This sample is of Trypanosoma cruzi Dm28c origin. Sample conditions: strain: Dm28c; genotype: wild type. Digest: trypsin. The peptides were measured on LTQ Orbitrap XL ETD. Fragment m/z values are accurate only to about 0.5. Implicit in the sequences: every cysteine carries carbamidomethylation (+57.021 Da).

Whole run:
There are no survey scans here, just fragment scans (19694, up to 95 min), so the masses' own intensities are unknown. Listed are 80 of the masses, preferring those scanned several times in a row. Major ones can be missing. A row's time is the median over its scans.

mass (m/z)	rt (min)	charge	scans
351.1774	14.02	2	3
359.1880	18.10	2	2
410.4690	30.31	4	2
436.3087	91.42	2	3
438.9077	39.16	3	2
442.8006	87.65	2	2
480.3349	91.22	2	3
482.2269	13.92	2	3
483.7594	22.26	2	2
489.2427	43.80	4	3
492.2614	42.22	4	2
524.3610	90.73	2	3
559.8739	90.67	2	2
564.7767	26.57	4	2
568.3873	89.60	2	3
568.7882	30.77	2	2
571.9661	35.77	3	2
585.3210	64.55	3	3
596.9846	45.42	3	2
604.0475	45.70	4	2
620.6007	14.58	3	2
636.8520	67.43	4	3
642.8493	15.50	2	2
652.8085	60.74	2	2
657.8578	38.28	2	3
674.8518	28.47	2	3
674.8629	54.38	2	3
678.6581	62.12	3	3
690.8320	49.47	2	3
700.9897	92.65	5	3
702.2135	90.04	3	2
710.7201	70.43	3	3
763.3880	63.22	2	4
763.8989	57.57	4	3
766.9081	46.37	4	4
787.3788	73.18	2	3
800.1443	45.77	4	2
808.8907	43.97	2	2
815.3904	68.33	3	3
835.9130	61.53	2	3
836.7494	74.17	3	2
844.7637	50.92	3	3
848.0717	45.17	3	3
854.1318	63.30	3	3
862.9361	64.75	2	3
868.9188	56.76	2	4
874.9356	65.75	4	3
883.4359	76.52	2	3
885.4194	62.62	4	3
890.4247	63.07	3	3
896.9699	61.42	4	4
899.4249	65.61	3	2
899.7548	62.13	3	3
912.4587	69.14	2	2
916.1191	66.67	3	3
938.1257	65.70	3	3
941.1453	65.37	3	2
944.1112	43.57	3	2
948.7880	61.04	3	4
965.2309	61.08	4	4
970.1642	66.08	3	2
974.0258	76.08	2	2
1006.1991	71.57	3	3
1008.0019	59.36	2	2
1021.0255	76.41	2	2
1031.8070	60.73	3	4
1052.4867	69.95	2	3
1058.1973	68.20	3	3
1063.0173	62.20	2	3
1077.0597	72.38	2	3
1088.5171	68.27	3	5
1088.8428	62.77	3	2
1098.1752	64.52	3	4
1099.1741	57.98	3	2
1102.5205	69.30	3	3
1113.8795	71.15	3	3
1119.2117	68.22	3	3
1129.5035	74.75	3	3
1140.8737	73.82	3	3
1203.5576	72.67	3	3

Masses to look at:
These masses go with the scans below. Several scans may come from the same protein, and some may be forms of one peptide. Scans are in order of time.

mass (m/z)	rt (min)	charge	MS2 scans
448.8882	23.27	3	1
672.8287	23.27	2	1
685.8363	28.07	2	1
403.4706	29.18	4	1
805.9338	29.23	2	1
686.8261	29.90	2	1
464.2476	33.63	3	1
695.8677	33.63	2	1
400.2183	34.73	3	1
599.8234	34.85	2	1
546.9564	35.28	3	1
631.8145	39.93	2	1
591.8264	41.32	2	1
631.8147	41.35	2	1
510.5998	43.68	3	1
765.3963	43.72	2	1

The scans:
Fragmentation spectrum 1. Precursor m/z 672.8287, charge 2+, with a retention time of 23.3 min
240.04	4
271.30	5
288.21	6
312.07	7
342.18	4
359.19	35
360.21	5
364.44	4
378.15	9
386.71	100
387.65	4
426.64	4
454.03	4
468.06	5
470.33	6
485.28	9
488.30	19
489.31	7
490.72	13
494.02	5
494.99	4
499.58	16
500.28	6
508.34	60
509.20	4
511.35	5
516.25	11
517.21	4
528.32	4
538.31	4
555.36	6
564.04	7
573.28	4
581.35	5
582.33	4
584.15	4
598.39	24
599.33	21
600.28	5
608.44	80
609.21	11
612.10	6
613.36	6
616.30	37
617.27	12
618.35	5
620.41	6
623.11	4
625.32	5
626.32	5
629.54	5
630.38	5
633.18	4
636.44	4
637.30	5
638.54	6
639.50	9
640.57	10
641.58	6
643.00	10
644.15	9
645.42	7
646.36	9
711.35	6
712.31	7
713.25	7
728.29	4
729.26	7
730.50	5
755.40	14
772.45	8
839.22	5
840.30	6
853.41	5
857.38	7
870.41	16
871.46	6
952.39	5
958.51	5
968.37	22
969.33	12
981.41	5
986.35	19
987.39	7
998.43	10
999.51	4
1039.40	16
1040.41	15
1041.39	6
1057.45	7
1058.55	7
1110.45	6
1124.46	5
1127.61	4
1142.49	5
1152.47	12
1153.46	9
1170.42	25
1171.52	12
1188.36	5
Putative peptide: EAEQDRQEALR
P(correct): 99%
Annotation:
288.21,y2 +LR
359.19,y3 +A
488.30,y4 +E
616.30,y5 +Q
772.45,y6 +R
386.71,y6²⁺
508.34,y8²⁺ +QD
608.44,y10²⁺ +AE
729.26,b6
857.38,b7 +Q
986.35,b8 +E
1057.45,b9 +A
1170.42,b10 +L
342.18,y3-NH3
598.39,y5-H2O
755.40,y6-NH3
870.41,y7-NH3
998.43,y8-NH3
312.07,b3-H2O
711.35,b6-H2O
712.31,b6-NH3
840.30,b7-NH3
968.37,b8-H2O
1039.40,b9-H2O
1152.47,b10-H2O
1142.49,a10
360.21,y3 iso1
489.31,y4 iso1
617.27,y5 iso1
871.46,y7-NH3 iso1
987.39,b8 iso1
999.51,y8-NH3 iso1
1171.52,b10 iso1

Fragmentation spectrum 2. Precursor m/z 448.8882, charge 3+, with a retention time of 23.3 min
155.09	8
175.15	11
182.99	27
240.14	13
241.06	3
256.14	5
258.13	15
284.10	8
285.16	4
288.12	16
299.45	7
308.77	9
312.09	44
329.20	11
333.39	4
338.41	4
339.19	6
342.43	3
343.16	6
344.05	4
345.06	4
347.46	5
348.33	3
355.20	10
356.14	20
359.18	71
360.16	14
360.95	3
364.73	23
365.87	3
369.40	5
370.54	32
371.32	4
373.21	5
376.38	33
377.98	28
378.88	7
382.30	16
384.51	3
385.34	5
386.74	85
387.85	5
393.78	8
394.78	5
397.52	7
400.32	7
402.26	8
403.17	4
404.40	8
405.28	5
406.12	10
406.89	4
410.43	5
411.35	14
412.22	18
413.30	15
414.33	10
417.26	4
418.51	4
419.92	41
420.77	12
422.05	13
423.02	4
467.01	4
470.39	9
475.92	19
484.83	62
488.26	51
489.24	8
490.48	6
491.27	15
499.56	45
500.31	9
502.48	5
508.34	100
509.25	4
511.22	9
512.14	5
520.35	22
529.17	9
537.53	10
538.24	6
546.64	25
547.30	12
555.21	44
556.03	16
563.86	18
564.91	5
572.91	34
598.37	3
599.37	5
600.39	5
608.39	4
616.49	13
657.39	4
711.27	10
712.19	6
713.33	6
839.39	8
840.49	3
Same neutral mass as scan 1, in a different charge state and at about the same time. Shared peaks include scan 1's y2, y3, y4, y6²⁺ and y8²⁺.
Putative peptide: EAEQDRQEALR
P(correct): 98%
Annotation:
175.15,y1 +R
288.12,y2 +L
359.18,y3 +A
488.26,y4 +E
308.77,y5²⁺ +Q
386.74,y6²⁺ +R
508.34,y8²⁺ +QD
572.91,y9²⁺ +E
382.30,y9³⁺
406.12,y10³⁺ +A
529.17,b9²⁺
182.99,b2-H2O
312.09,b3-H2O
711.27,b6-H2O
356.14,b6-H2O²⁺
484.83,b8-H2O²⁺
520.35,b9-H2O²⁺
360.16,y3 iso1
489.24,y4 iso1

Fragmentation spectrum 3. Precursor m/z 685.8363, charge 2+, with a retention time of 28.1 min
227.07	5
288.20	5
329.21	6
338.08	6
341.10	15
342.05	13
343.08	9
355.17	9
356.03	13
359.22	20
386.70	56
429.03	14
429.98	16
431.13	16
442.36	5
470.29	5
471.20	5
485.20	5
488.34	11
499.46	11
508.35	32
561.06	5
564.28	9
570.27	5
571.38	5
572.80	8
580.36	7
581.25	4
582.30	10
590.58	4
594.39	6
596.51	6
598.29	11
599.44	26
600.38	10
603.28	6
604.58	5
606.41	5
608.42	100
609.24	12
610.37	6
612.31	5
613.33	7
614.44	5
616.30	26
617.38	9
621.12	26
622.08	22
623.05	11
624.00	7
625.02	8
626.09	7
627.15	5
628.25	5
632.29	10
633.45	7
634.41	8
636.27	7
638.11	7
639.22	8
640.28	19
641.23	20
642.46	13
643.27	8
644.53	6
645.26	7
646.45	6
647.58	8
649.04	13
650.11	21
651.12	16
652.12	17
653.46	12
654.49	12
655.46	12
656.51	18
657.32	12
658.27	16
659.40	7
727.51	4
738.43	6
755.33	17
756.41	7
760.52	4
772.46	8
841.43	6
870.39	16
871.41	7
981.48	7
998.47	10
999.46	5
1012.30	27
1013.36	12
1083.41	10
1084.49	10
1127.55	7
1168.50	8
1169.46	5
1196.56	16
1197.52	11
Relative to scan 1, the neutral mass is about 26.02 Da heavier. Recurring here: scan 1's y2, y3, y4, y5, y6, y6²⁺, y8²⁺ and y10²⁺. Shifted by that mass: that scan's b6 to 755.33, b8 to 1012.30, b9 to 1083.41, b10 to 1196.56.
Putative peptide: (+26)-EAEQDRQEALR
P(correct): 90%
Annotation:
288.20,y2 +LR
359.22,y3 +A
488.34,y4 +E
616.30,y5 +Q
772.46,y6 +R
386.70,y6²⁺
508.35,y8²⁺ +QD
572.80,y9²⁺ +E
608.42,y10²⁺ +A
227.07,b2 +(+26)-EA
356.03,b3 +E
755.33,b6 +QDR
1012.30,b8 +QE
1083.41,b9 +A
1196.56,b10 +L
470.29,y4-H2O
471.20,y4-NH3
598.29,y5-H2O
870.39,y7-NH3
998.47,y8-NH3
1127.55,y9-NH3
338.08,b3-H2O
1168.50,a10
617.38,y5 iso1
756.41,b6 iso1
871.41,y7-NH3 iso1
999.46,y8-NH3 iso1
1013.36,b8 iso1
1197.52,b10 iso1

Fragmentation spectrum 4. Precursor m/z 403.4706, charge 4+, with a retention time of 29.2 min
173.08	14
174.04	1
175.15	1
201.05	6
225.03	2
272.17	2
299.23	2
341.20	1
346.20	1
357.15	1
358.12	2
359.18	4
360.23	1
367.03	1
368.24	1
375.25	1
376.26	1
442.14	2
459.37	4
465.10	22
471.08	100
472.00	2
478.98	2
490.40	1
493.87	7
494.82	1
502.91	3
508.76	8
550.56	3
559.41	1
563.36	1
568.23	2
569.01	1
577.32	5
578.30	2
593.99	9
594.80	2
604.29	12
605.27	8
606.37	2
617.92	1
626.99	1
Putative peptide: SLSHSISRPTSVSPR
P(correct): 99%
Annotation:
359.18,y3 +SPR
493.87,y9²⁺
550.56,y10²⁺ +I
593.99,y11²⁺ +S
471.08,y13³⁺ +SH
508.76,y14³⁺ +L
201.05,b2 +SL
577.32,b11²⁺
465.10,y13-H2O³⁺
173.08,a2
360.23,y3 iso1

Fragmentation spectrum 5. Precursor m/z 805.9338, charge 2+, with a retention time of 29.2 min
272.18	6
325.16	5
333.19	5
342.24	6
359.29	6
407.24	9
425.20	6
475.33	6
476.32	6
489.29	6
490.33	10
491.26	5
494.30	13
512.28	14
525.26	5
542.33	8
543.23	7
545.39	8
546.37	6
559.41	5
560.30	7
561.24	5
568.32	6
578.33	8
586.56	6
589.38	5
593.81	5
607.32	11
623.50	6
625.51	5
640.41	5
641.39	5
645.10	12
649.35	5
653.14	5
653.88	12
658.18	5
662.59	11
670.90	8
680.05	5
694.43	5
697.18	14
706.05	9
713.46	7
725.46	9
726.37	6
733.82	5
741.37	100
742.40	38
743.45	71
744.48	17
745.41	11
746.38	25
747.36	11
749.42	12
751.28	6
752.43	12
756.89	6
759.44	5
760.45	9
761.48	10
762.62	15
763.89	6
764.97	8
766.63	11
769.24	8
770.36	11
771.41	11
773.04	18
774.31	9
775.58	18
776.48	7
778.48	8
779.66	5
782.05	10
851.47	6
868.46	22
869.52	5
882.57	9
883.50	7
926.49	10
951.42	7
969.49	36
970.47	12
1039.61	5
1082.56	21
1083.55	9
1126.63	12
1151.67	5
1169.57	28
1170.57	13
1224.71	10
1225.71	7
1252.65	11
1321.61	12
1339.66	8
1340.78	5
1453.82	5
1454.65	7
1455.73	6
Putative peptide: SLSHSISRPTSVSPR
P(correct): 99%
Annotation:
272.18,y2 +PR
359.29,y3 +S
545.39,y5 +SV
743.45,y7 +PT
593.81,y11²⁺
662.59,y12²⁺ +H
706.05,y13²⁺ +S
762.62,y14²⁺ +L
425.20,b4
512.28,b5 +S
625.51,b6 +I
868.46,b8 +SR
1252.65,b12
1339.66,b13 +S
342.24,y3-NH3
725.46,y7-H2O
882.57,y8-NH3
969.49,y9-NH3
1082.56,y10-NH3
1169.57,y11-NH3
407.24,b4-H2O
494.30,b5-H2O
607.32,b6-H2O
694.43,b7-H2O
851.47,b8-NH3
1321.61,b13-H2O
1224.71,a12
744.48,y7 iso1
869.52,b8 iso1
970.47,y9-NH3 iso1
1083.55,y10-NH3 iso1
1170.57,y11-NH3 iso1
1340.78,b13 iso1

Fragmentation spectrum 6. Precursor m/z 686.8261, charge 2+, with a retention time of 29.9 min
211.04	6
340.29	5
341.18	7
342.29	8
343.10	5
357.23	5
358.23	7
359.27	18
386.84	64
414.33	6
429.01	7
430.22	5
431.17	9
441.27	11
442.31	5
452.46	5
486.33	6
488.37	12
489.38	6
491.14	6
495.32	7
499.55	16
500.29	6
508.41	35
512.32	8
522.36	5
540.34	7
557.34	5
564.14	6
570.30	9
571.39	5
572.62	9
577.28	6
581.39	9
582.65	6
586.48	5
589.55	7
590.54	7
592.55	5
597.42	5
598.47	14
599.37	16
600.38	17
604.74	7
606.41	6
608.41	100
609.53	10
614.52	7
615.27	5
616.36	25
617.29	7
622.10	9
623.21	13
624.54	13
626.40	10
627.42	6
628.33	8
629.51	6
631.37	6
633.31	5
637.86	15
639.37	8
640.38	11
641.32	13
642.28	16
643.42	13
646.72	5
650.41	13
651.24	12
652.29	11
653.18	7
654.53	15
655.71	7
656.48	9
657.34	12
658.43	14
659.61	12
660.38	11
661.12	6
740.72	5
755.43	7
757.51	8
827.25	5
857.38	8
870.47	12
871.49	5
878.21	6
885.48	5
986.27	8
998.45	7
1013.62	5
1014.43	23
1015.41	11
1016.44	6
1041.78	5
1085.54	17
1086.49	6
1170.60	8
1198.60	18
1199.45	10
Compared with scan 1, the neutral mass is about 27.99 Da heavier. Shared peaks include scan 1's y3, y4, y5, y6²⁺, y8²⁺ and y10²⁺. Moved by the same mass: that scan's b7 to 885.48, b8 to 1014.43, b9 to 1085.54, b10 to 1198.60.
Putative peptide: (fo)-EAEQDRQEALR
P(correct): 85%
Annotation:
359.27,y3 +ALR
488.37,y4 +E
616.36,y5 +Q
386.84,y6²⁺ +R
508.41,y8²⁺ +QD
608.41,y10²⁺ +AE
358.23,b3 +(fo)-EAE
486.33,b4 +Q
885.48,b7 +DRQ
1014.43,b8 +E
1085.54,b9 +A
1198.60,b10 +L
342.29,y3-NH3
755.43,y6-NH3
870.47,y7-NH3
211.04,b2-H2O
857.38,a7
1170.60,a10
599.37,y5-NH3 or y10-H2O²⁺
617.29,y5 iso1
871.49,y7-NH3 iso1
1015.41,b8 iso1
1086.49,b9 iso1
1199.45,b10 iso1

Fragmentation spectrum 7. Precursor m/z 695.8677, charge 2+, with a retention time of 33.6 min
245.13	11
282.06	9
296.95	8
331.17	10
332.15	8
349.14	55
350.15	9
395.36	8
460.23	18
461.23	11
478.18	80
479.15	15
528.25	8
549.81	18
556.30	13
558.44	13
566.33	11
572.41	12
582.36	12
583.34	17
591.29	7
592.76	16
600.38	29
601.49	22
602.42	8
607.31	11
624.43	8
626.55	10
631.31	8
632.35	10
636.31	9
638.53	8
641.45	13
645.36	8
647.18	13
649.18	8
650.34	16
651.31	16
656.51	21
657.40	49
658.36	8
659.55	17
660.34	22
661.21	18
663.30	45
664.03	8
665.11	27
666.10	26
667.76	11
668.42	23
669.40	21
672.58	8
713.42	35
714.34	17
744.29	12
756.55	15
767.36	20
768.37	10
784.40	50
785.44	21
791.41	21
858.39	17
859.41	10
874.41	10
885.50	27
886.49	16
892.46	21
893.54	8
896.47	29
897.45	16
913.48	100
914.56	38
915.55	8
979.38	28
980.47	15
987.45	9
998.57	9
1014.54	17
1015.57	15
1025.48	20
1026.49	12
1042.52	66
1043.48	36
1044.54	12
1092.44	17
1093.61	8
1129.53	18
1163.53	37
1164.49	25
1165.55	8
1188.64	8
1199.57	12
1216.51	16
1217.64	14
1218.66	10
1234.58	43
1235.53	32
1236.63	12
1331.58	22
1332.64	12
Putative peptide: RAALSTIAEESSR
P(correct): 99%
Annotation:
349.14,y3 +SSR
478.18,y4 +E
607.31,y5 +E
791.41,y7 +IA
892.46,y8 +T
979.38,y9 +S
1092.44,y10 +L
1163.53,y11 +A
1234.58,y12 +A
600.38,b6
713.42,b7 +I
784.40,b8 +A
913.48,b9 +E
1042.52,b10 +E
1129.53,b11 +S
1216.51,b12 +S
245.13,y2-NH3
331.17,y3-H2O
460.23,y4-H2O
874.41,y8-H2O
282.06,b3-NH3
395.36,b4-NH3
767.36,b8-NH3
896.47,b9-NH3
1025.48,b10-NH3
1199.57,b12-NH3
582.36,y11²⁺ or b6-H2O
350.15,y3 iso1
479.15,y4 iso1
714.34,b7 iso1
768.37,b8-NH3 iso1
785.44,b8 iso1
893.54,y8 iso1
897.45,b9-NH3 iso1
914.56,b9 iso1
980.47,y9 iso1
1026.49,b10-NH3 iso1
1043.48,b10 iso1
1093.61,y10 iso1
1164.49,y11 iso1
1217.64,b12 iso1
1235.53,y12 iso1

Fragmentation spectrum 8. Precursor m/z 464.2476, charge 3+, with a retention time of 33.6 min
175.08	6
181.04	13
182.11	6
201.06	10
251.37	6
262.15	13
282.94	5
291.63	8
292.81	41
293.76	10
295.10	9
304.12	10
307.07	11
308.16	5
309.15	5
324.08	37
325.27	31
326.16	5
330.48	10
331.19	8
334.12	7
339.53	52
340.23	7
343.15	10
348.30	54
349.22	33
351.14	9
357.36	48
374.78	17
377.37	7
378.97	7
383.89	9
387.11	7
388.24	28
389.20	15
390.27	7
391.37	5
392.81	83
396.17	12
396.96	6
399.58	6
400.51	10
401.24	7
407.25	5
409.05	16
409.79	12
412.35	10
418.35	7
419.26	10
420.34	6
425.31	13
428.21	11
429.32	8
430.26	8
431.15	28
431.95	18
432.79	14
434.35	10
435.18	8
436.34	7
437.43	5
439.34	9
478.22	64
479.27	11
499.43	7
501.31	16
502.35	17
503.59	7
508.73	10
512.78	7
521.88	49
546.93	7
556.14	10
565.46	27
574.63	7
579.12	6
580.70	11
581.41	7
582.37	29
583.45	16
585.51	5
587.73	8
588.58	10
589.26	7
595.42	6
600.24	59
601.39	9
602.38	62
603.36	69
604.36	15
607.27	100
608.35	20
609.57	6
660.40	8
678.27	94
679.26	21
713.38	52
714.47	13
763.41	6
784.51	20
Same neutral mass as scan 7, at another charge and at about the same time. Shared peaks include scan 7's b7, b8, y3, y4 and y5.
Putative peptide: RAALSTIAEESSR
P(correct): 99%
Annotation:
175.08,y1 +R
262.15,y2 +S
349.22,y3 +S
478.22,y4 +E
607.27,y5 +E
678.27,y6 +A
339.53,y6²⁺
396.17,y7²⁺ +I
546.93,y10²⁺ +LST
412.35,b4
499.43,b5 +S
713.38,b7 +TI
357.36,b7²⁺
784.51,b8 +A
392.81,b8²⁺
521.88,b10²⁺ +EE
565.46,b11²⁺ +S
589.26,y5-H2O
383.89,b8-H2O²⁺
582.37,y11²⁺ or b6-H2O
479.27,y4 iso1
608.35,y5 iso1
679.26,y6 iso1
714.47,b7 iso1

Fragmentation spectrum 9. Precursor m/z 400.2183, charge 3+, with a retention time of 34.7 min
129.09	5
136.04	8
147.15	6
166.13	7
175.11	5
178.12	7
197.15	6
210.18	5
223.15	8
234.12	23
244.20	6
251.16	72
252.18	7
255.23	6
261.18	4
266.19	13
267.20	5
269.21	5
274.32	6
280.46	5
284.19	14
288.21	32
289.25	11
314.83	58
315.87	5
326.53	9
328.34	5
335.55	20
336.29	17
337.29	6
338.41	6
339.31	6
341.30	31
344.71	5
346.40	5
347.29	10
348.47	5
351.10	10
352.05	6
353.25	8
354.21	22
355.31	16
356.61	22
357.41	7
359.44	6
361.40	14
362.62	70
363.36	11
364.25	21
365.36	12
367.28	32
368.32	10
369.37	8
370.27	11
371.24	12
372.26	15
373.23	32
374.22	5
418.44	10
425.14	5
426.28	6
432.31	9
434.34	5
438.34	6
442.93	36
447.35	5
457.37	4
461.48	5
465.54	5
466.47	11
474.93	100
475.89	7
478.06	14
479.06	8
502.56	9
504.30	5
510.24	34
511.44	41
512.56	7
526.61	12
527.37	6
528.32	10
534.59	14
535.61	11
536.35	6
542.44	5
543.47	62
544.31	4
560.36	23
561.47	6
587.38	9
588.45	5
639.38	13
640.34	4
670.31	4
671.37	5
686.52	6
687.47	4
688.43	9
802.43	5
Putative peptide: LHLM(ox)QYLHK
P(correct): 99%
Annotation:
147.15,y1 +K
284.19,y2 +H
560.36,y4 +YL
688.43,y5 +Q
344.71,y5²⁺
418.44,y6²⁺ +M(ox)
474.93,y7²⁺ +L
543.47,y8²⁺ +H
362.62,y8³⁺
251.16,b2 +LH
364.25,b3 +L
639.38,b5 +M(ox)Q
802.43,b6 +Y
129.09,y1-H2O
266.19,y2-H2O
223.15,a2
336.29,a3
136.04,imm Y
561.47,y4 iso1
640.34,b5 iso1

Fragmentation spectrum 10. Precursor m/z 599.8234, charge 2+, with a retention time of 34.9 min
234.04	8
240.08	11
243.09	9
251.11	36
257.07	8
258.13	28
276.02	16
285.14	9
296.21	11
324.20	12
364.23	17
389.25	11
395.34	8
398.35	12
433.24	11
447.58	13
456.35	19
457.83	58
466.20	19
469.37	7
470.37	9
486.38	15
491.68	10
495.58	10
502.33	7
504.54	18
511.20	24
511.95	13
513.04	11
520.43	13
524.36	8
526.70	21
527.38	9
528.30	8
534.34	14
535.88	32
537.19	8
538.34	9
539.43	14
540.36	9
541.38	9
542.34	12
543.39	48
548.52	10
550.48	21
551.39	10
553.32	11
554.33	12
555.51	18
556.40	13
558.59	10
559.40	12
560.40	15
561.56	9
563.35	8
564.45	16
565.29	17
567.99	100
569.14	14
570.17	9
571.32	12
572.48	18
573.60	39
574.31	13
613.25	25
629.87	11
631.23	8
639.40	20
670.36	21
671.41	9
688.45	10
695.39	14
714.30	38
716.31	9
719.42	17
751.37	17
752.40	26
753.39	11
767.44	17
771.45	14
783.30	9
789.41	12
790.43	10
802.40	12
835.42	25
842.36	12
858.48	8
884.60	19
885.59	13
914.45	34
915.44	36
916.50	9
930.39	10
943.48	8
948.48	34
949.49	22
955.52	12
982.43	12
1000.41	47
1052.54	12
The same neutral mass as scan 9, in a different charge state and at about the same time. Recurring here: scan 9's b2, b3, b5, b6, y5 and y8²⁺.
Putative peptide: LHLM(ox)QYLHK
P(correct): 99%
Annotation:
688.45,y5
835.42,y6 +M(ox)
948.48,y7 +L
543.39,y8²⁺ +H
251.11,b2 +LH
364.23,b3 +L
511.20,b4 +M(ox)
639.40,b5 +Q
802.40,b6 +Y
915.44,b7 +L
1052.54,b8 +H
916.50,b7 iso1
949.49,y7 iso1

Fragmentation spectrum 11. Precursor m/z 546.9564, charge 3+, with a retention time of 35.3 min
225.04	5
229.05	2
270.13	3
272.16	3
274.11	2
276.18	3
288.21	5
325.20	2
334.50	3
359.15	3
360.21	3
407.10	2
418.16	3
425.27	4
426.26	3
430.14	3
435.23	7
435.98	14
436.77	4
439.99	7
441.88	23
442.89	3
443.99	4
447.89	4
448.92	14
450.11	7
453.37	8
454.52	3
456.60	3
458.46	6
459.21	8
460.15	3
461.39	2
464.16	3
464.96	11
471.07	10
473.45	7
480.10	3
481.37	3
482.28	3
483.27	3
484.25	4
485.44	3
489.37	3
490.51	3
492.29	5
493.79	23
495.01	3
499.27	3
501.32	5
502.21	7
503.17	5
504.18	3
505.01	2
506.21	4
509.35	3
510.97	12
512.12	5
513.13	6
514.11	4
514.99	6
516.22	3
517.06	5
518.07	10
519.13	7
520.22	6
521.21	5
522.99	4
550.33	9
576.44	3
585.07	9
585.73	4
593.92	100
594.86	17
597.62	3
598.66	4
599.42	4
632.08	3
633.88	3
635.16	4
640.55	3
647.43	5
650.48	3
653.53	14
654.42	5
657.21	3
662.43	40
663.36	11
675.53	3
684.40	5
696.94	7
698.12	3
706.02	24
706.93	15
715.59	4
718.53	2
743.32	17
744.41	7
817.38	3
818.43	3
Compared with scan 4, this peptide measures about 27.99 Da heavier. Shared peaks include that scan's y9²⁺, y10²⁺, y11²⁺ and y13³⁺.
Putative peptide: (fo)-SLSHSISRPTSVSPR
P(correct): 55%
Also possible: S(fo)LSHSISRPTSVSPR [35%]
Positional isomers that this scan does not fully resolve.
Annotation for the leading candidate:
458.46,y4
743.32,y7 +PTS
493.79,y9²⁺ +SR
550.33,y10²⁺ +I
593.92,y11²⁺ +S
662.43,y12²⁺ +H
706.02,y13²⁺ +S
471.07,y13³⁺
453.37,b4
653.53,b6 +SI
448.92,b8²⁺ +SR
585.07,y11-H2O²⁺
454.52,b4 iso1
654.42,b6 iso1
744.41,y7 iso1

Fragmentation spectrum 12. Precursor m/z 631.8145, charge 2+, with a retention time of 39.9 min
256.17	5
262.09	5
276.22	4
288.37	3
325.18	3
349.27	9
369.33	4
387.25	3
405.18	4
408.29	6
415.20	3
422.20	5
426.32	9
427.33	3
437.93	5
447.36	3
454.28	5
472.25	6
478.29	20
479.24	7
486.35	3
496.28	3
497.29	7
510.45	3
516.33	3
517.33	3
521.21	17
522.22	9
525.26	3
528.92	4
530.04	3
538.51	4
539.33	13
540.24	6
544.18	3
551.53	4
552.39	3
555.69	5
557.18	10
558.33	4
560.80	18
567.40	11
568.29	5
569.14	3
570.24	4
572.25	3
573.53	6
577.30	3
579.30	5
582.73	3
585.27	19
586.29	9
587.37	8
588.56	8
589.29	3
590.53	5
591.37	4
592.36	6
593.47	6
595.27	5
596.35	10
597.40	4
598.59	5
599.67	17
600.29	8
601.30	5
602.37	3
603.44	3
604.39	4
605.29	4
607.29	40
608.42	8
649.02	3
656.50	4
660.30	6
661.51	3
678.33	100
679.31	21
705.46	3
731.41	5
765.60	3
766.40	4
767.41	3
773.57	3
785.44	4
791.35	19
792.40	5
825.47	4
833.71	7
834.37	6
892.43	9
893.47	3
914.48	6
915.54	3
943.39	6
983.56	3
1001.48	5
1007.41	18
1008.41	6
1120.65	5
Relative to scan 7, this peptide measures about 128.11 Da lighter. Shared peaks include scan 7's y3, y4, y5, y7 and y8. Shifted by that mass: scan 7's b6 to 472.25 (b5 here), b7 to 585.27 (b6 here), b8 to 656.50 (b7 here), b9 to 785.44 (b8 here), b10 to 914.48 (b9 here).
Putative peptide: AALS(fo)TIAEESSR
P(correct): 75%
Also possible: AALST(fo)IAEESSR [15%]
Positional isomers that this scan does not fully resolve.
Annotation for the leading candidate:
262.09,y2 +SR
349.27,y3 +S
478.29,y4 +E
607.29,y5 +E
678.33,y6 +A
791.35,y7 +I
892.43,y8 +T
1007.41,y9 +S(fo)
1120.65,y10 +L
560.80,y10²⁺
596.35,y11²⁺ +A
256.17,b3 +AAL
472.25,b5 +S(fo)T
585.27,b6 +I
656.50,b7 +A
785.44,b8 +E
914.48,b9 +E
1001.48,b10 +S
589.29,y5-H2O
660.30,y6-H2O
454.28,b5-H2O
567.40,b6-H2O
983.56,b10-H2O
479.24,y4 iso1
568.29,b6-H2O iso1
586.29,b6 iso1
608.42,y5 iso1
679.31,y6 iso1
792.40,y7 iso1
893.47,y8 iso1
915.54,b9 iso1
1008.41,y9 iso1

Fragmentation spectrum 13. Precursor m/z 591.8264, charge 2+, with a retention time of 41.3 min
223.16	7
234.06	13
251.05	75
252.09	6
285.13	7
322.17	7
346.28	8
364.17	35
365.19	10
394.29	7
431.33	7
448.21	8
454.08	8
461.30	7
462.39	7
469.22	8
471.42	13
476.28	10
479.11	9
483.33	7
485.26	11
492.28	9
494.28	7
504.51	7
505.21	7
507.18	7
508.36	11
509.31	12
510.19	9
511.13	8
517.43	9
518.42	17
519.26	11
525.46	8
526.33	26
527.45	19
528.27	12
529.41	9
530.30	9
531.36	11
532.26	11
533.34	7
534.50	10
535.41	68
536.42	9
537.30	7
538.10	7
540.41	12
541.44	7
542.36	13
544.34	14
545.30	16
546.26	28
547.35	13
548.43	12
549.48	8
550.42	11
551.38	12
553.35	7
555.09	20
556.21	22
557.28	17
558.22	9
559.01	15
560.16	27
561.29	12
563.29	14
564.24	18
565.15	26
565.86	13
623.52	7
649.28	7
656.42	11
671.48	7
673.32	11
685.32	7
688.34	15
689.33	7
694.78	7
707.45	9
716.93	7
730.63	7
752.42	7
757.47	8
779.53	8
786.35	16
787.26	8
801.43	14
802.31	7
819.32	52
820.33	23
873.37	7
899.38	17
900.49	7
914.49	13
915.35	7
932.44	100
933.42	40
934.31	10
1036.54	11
Compared with scan 10, the neutral mass is about 15.99 Da lighter. Recurring here: scan 10's b2, b3 and y5. Shifted by that mass: that scan's b6 to 786.35, b7 to 899.38, b8 to 1036.54, y6 to 819.32, y7 to 932.44.
Putative peptide: LHLMQYLHK
P(correct): 99%
Annotation:
560.16,y4
688.34,y5 +Q
819.32,y6 +M
932.44,y7 +L
535.41,y8²⁺ +H
251.05,b2 +LH
364.17,b3 +L
786.35,b6 +MQY
899.38,b7 +L
1036.54,b8 +H
223.16,a2
365.19,b3 iso1
561.29,y4 iso1
689.33,y5 iso1
787.26,b6 iso1
820.33,y6 iso1
900.49,b7 iso1
933.42,y7 iso1

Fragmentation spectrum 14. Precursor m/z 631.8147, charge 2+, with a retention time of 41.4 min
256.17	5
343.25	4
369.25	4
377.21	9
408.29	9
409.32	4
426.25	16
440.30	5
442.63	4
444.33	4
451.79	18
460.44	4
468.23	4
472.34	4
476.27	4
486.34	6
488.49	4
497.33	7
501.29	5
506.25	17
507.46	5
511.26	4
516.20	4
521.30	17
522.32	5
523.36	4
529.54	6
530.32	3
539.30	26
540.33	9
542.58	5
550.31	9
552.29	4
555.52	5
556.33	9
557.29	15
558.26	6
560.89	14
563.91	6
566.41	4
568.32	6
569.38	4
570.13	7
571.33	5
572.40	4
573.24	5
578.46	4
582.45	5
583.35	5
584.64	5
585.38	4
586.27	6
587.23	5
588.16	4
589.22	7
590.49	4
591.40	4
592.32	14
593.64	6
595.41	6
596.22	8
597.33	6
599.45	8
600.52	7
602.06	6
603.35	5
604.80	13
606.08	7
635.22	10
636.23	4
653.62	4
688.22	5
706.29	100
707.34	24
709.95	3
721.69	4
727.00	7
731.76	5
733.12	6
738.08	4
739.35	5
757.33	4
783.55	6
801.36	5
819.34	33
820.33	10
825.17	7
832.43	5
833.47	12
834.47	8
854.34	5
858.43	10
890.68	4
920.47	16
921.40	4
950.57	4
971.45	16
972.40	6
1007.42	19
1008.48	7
Putative peptide: AALSTIAEES(fo)SR
P(correct): 50%
Also possible: AALSTIAEESS(fo)R [40%]
Positional isomers that this scan does not fully resolve.
Annotation for the leading candidate:
377.21,y3 +S(fo)SR
506.25,y4 +E
635.22,y5 +E
706.29,y6 +A
819.34,y7 +I
920.47,y8 +T
1007.42,y9 +S
560.89,y10²⁺ +L
256.17,b3 +AAL
343.25,b4 +S
557.29,b6 +TI
757.33,b8 +AE
688.22,y6-H2O
801.36,y7-H2O
451.79,y8-H2O²⁺
426.25,b5-H2O
539.30,b6-H2O
739.35,b8-H2O
858.43,a9
540.33,b6-H2O iso1
558.26,b6 iso1
636.23,y5 iso1
707.34,y6 iso1
820.33,y7 iso1
921.40,y8 iso1
1008.48,y9 iso1

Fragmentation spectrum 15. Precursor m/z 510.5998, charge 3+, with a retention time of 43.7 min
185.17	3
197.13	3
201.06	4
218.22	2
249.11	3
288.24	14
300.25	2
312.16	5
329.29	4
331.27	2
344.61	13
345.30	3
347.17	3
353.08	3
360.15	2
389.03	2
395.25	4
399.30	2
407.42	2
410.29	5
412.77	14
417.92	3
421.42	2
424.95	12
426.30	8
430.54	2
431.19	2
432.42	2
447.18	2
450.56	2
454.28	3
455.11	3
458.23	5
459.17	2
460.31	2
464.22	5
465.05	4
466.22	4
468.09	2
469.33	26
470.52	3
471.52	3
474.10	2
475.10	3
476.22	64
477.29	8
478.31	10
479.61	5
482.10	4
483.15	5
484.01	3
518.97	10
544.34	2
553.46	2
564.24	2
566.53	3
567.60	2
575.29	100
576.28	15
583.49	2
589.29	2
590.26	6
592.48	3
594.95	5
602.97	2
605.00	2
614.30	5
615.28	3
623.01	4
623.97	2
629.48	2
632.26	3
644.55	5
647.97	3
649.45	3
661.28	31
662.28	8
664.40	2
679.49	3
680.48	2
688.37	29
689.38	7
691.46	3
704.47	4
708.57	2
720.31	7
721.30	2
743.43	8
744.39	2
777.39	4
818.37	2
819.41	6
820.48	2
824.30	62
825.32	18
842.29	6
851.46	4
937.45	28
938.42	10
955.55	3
Putative peptide: ELVHEAYLVEEAK
P(correct): 99%
Annotation:
218.22,y2 +AK
347.17,y3 +E
476.22,y4 +E
575.29,y5 +V
288.24,y5²⁺
688.37,y6 +L
344.61,y6²⁺
851.46,y7 +Y
842.29,b7
955.55,b8 +L
478.31,b8²⁺
661.28,b6-H2O
824.30,b7-H2O
412.77,b7-H2O²⁺
937.45,b8-H2O
469.33,b8-H2O²⁺
518.97,b9-H2O²⁺
477.29,y4 iso1
576.28,y5 iso1
662.28,b6-H2O iso1
689.38,y6 iso1
825.32,b7-H2O iso1
938.42,b8-H2O iso1

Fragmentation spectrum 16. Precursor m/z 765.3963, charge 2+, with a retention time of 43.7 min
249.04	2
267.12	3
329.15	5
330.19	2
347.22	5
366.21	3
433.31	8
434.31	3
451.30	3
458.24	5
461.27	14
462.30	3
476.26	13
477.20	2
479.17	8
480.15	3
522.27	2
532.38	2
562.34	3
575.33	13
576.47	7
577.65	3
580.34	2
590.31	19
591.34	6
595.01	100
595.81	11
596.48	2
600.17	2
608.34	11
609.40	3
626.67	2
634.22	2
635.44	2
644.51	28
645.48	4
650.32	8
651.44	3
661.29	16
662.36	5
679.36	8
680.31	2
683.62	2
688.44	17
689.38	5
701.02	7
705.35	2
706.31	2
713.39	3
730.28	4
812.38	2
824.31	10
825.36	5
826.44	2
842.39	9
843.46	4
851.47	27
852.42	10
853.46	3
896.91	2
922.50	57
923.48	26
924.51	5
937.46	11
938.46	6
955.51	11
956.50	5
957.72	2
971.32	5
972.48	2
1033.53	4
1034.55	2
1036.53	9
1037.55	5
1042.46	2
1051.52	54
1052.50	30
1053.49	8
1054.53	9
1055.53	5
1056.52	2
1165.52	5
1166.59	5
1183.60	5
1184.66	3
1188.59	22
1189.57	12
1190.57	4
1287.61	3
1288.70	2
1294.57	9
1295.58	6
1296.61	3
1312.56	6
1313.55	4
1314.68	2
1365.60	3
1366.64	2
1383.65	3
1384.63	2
The same neutral mass as scan 15, in a different charge state and at about the same time. The peaks in common include scan 15's b7, b8, y3, y4, y5, y6 and y7.
Putative peptide: ELVHEAYLVEEAK
P(correct): 99%
Annotation:
347.22,y3 +EAK
476.26,y4 +E
575.33,y5 +V
688.44,y6 +L
851.47,y7 +Y
922.50,y8 +A
1051.52,y9 +E
1188.59,y10 +H
595.01,y10²⁺
1287.61,y11 +V
644.51,y11²⁺
479.17,b4
608.34,b5 +E
679.36,b6 +A
842.39,b7 +Y
955.51,b8 +L
1054.53,b9 +V
1183.60,b10 +E
1383.65,b12 +EA
329.15,y3-H2O
458.24,y4-H2O
1033.53,y9-H2O
461.27,b4-H2O
590.31,b5-H2O
661.29,b6-H2O
824.31,b7-H2O
937.46,b8-H2O
1036.53,b9-H2O
1165.52,b10-H2O
1294.57,b11-H2O
1365.60,b12-H2O
451.30,a4
580.34,a5
462.30,b4-H2O iso1
477.20,y4 iso1
480.15,b4 iso1
609.40,b5 iso1
662.36,b6-H2O iso1
680.31,b6 iso1
689.38,y6 iso1
825.36,b7-H2O iso1
843.46,b7 iso1
852.42,y7 iso1
923.48,y8 iso1
938.46,b8-H2O iso1
956.50,b8 iso1
1037.55,b9-H2O iso1
1052.50,y9 iso1
1055.53,b9 iso1
1184.66,b10 iso1
1189.57,y10 iso1
1288.70,y11 iso1
1295.58,b11-H2O iso1
1366.64,b12-H2O iso1
1384.63,b12 iso1

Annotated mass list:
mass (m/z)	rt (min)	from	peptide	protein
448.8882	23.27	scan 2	EAEQDRQEALR	Flagellum attachment zone protein 2 (A0A2V2V5M8)
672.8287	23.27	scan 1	EAEQDRQEALR	Flagellum attachment zone protein 2 (A0A2V2V5M8)
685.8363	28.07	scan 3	(+26)-EAEQDRQEALR	Flagellum attachment zone protein 2 (A0A2V2V5M8)
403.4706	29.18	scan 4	SLSHSISRPTSVSPR	Flagellum attachment zone protein 2 (A0A2V2V5M8)
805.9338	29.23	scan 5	SLSHSISRPTSVSPR	Flagellum attachment zone protein 2 (A0A2V2V5M8)
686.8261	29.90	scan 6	(fo)-EAEQDRQEALR	Flagellum attachment zone protein 2 (A0A2V2V5M8)
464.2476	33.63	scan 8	RAALSTIAEESSR	Flagellum attachment zone protein 2 (A0A2V2V5M8)
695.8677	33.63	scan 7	RAALSTIAEESSR	Flagellum attachment zone protein 2 (A0A2V2V5M8)
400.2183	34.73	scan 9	LHLM(ox)QYLHK	Flagellum attachment zone protein 2 (A0A2V2V5M8)
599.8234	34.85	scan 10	LHLM(ox)QYLHK	Flagellum attachment zone protein 2 (A0A2V2V5M8)
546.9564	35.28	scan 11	(fo)-SLSHSISRPTSVSPR (site uncertain)	Flagellum attachment zone protein 2 (A0A2V2V5M8)
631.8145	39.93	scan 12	AALS(fo)TIAEESSR (site uncertain)	Flagellum attachment zone protein 2 (A0A2V2V5M8)
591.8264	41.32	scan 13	LHLMQYLHK	Flagellum attachment zone protein 2 (A0A2V2V5M8)
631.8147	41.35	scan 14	AALSTIAEES(fo)SR (site uncertain)	Flagellum attachment zone protein 2 (A0A2V2V5M8)
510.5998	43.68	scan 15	ELVHEAYLVEEAK	Flagellum attachment zone protein 2 (A0A2V2V5M8)
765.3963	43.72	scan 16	ELVHEAYLVEEAK	Flagellum attachment zone protein 2 (A0A2V2V5M8)

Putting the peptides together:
- Scans 1, 2, 3, 4, 5, 6, 7, 8, 9, 10, 11, 12, 13, 14, 15 and 16: 6 peptides of Flagellum attachment zone protein 2 (C4B63_41g229, A0A2V2V5M8). These scans cover residues 528-549, 566-580, 584-596 and 613-623 of its 1420 residues.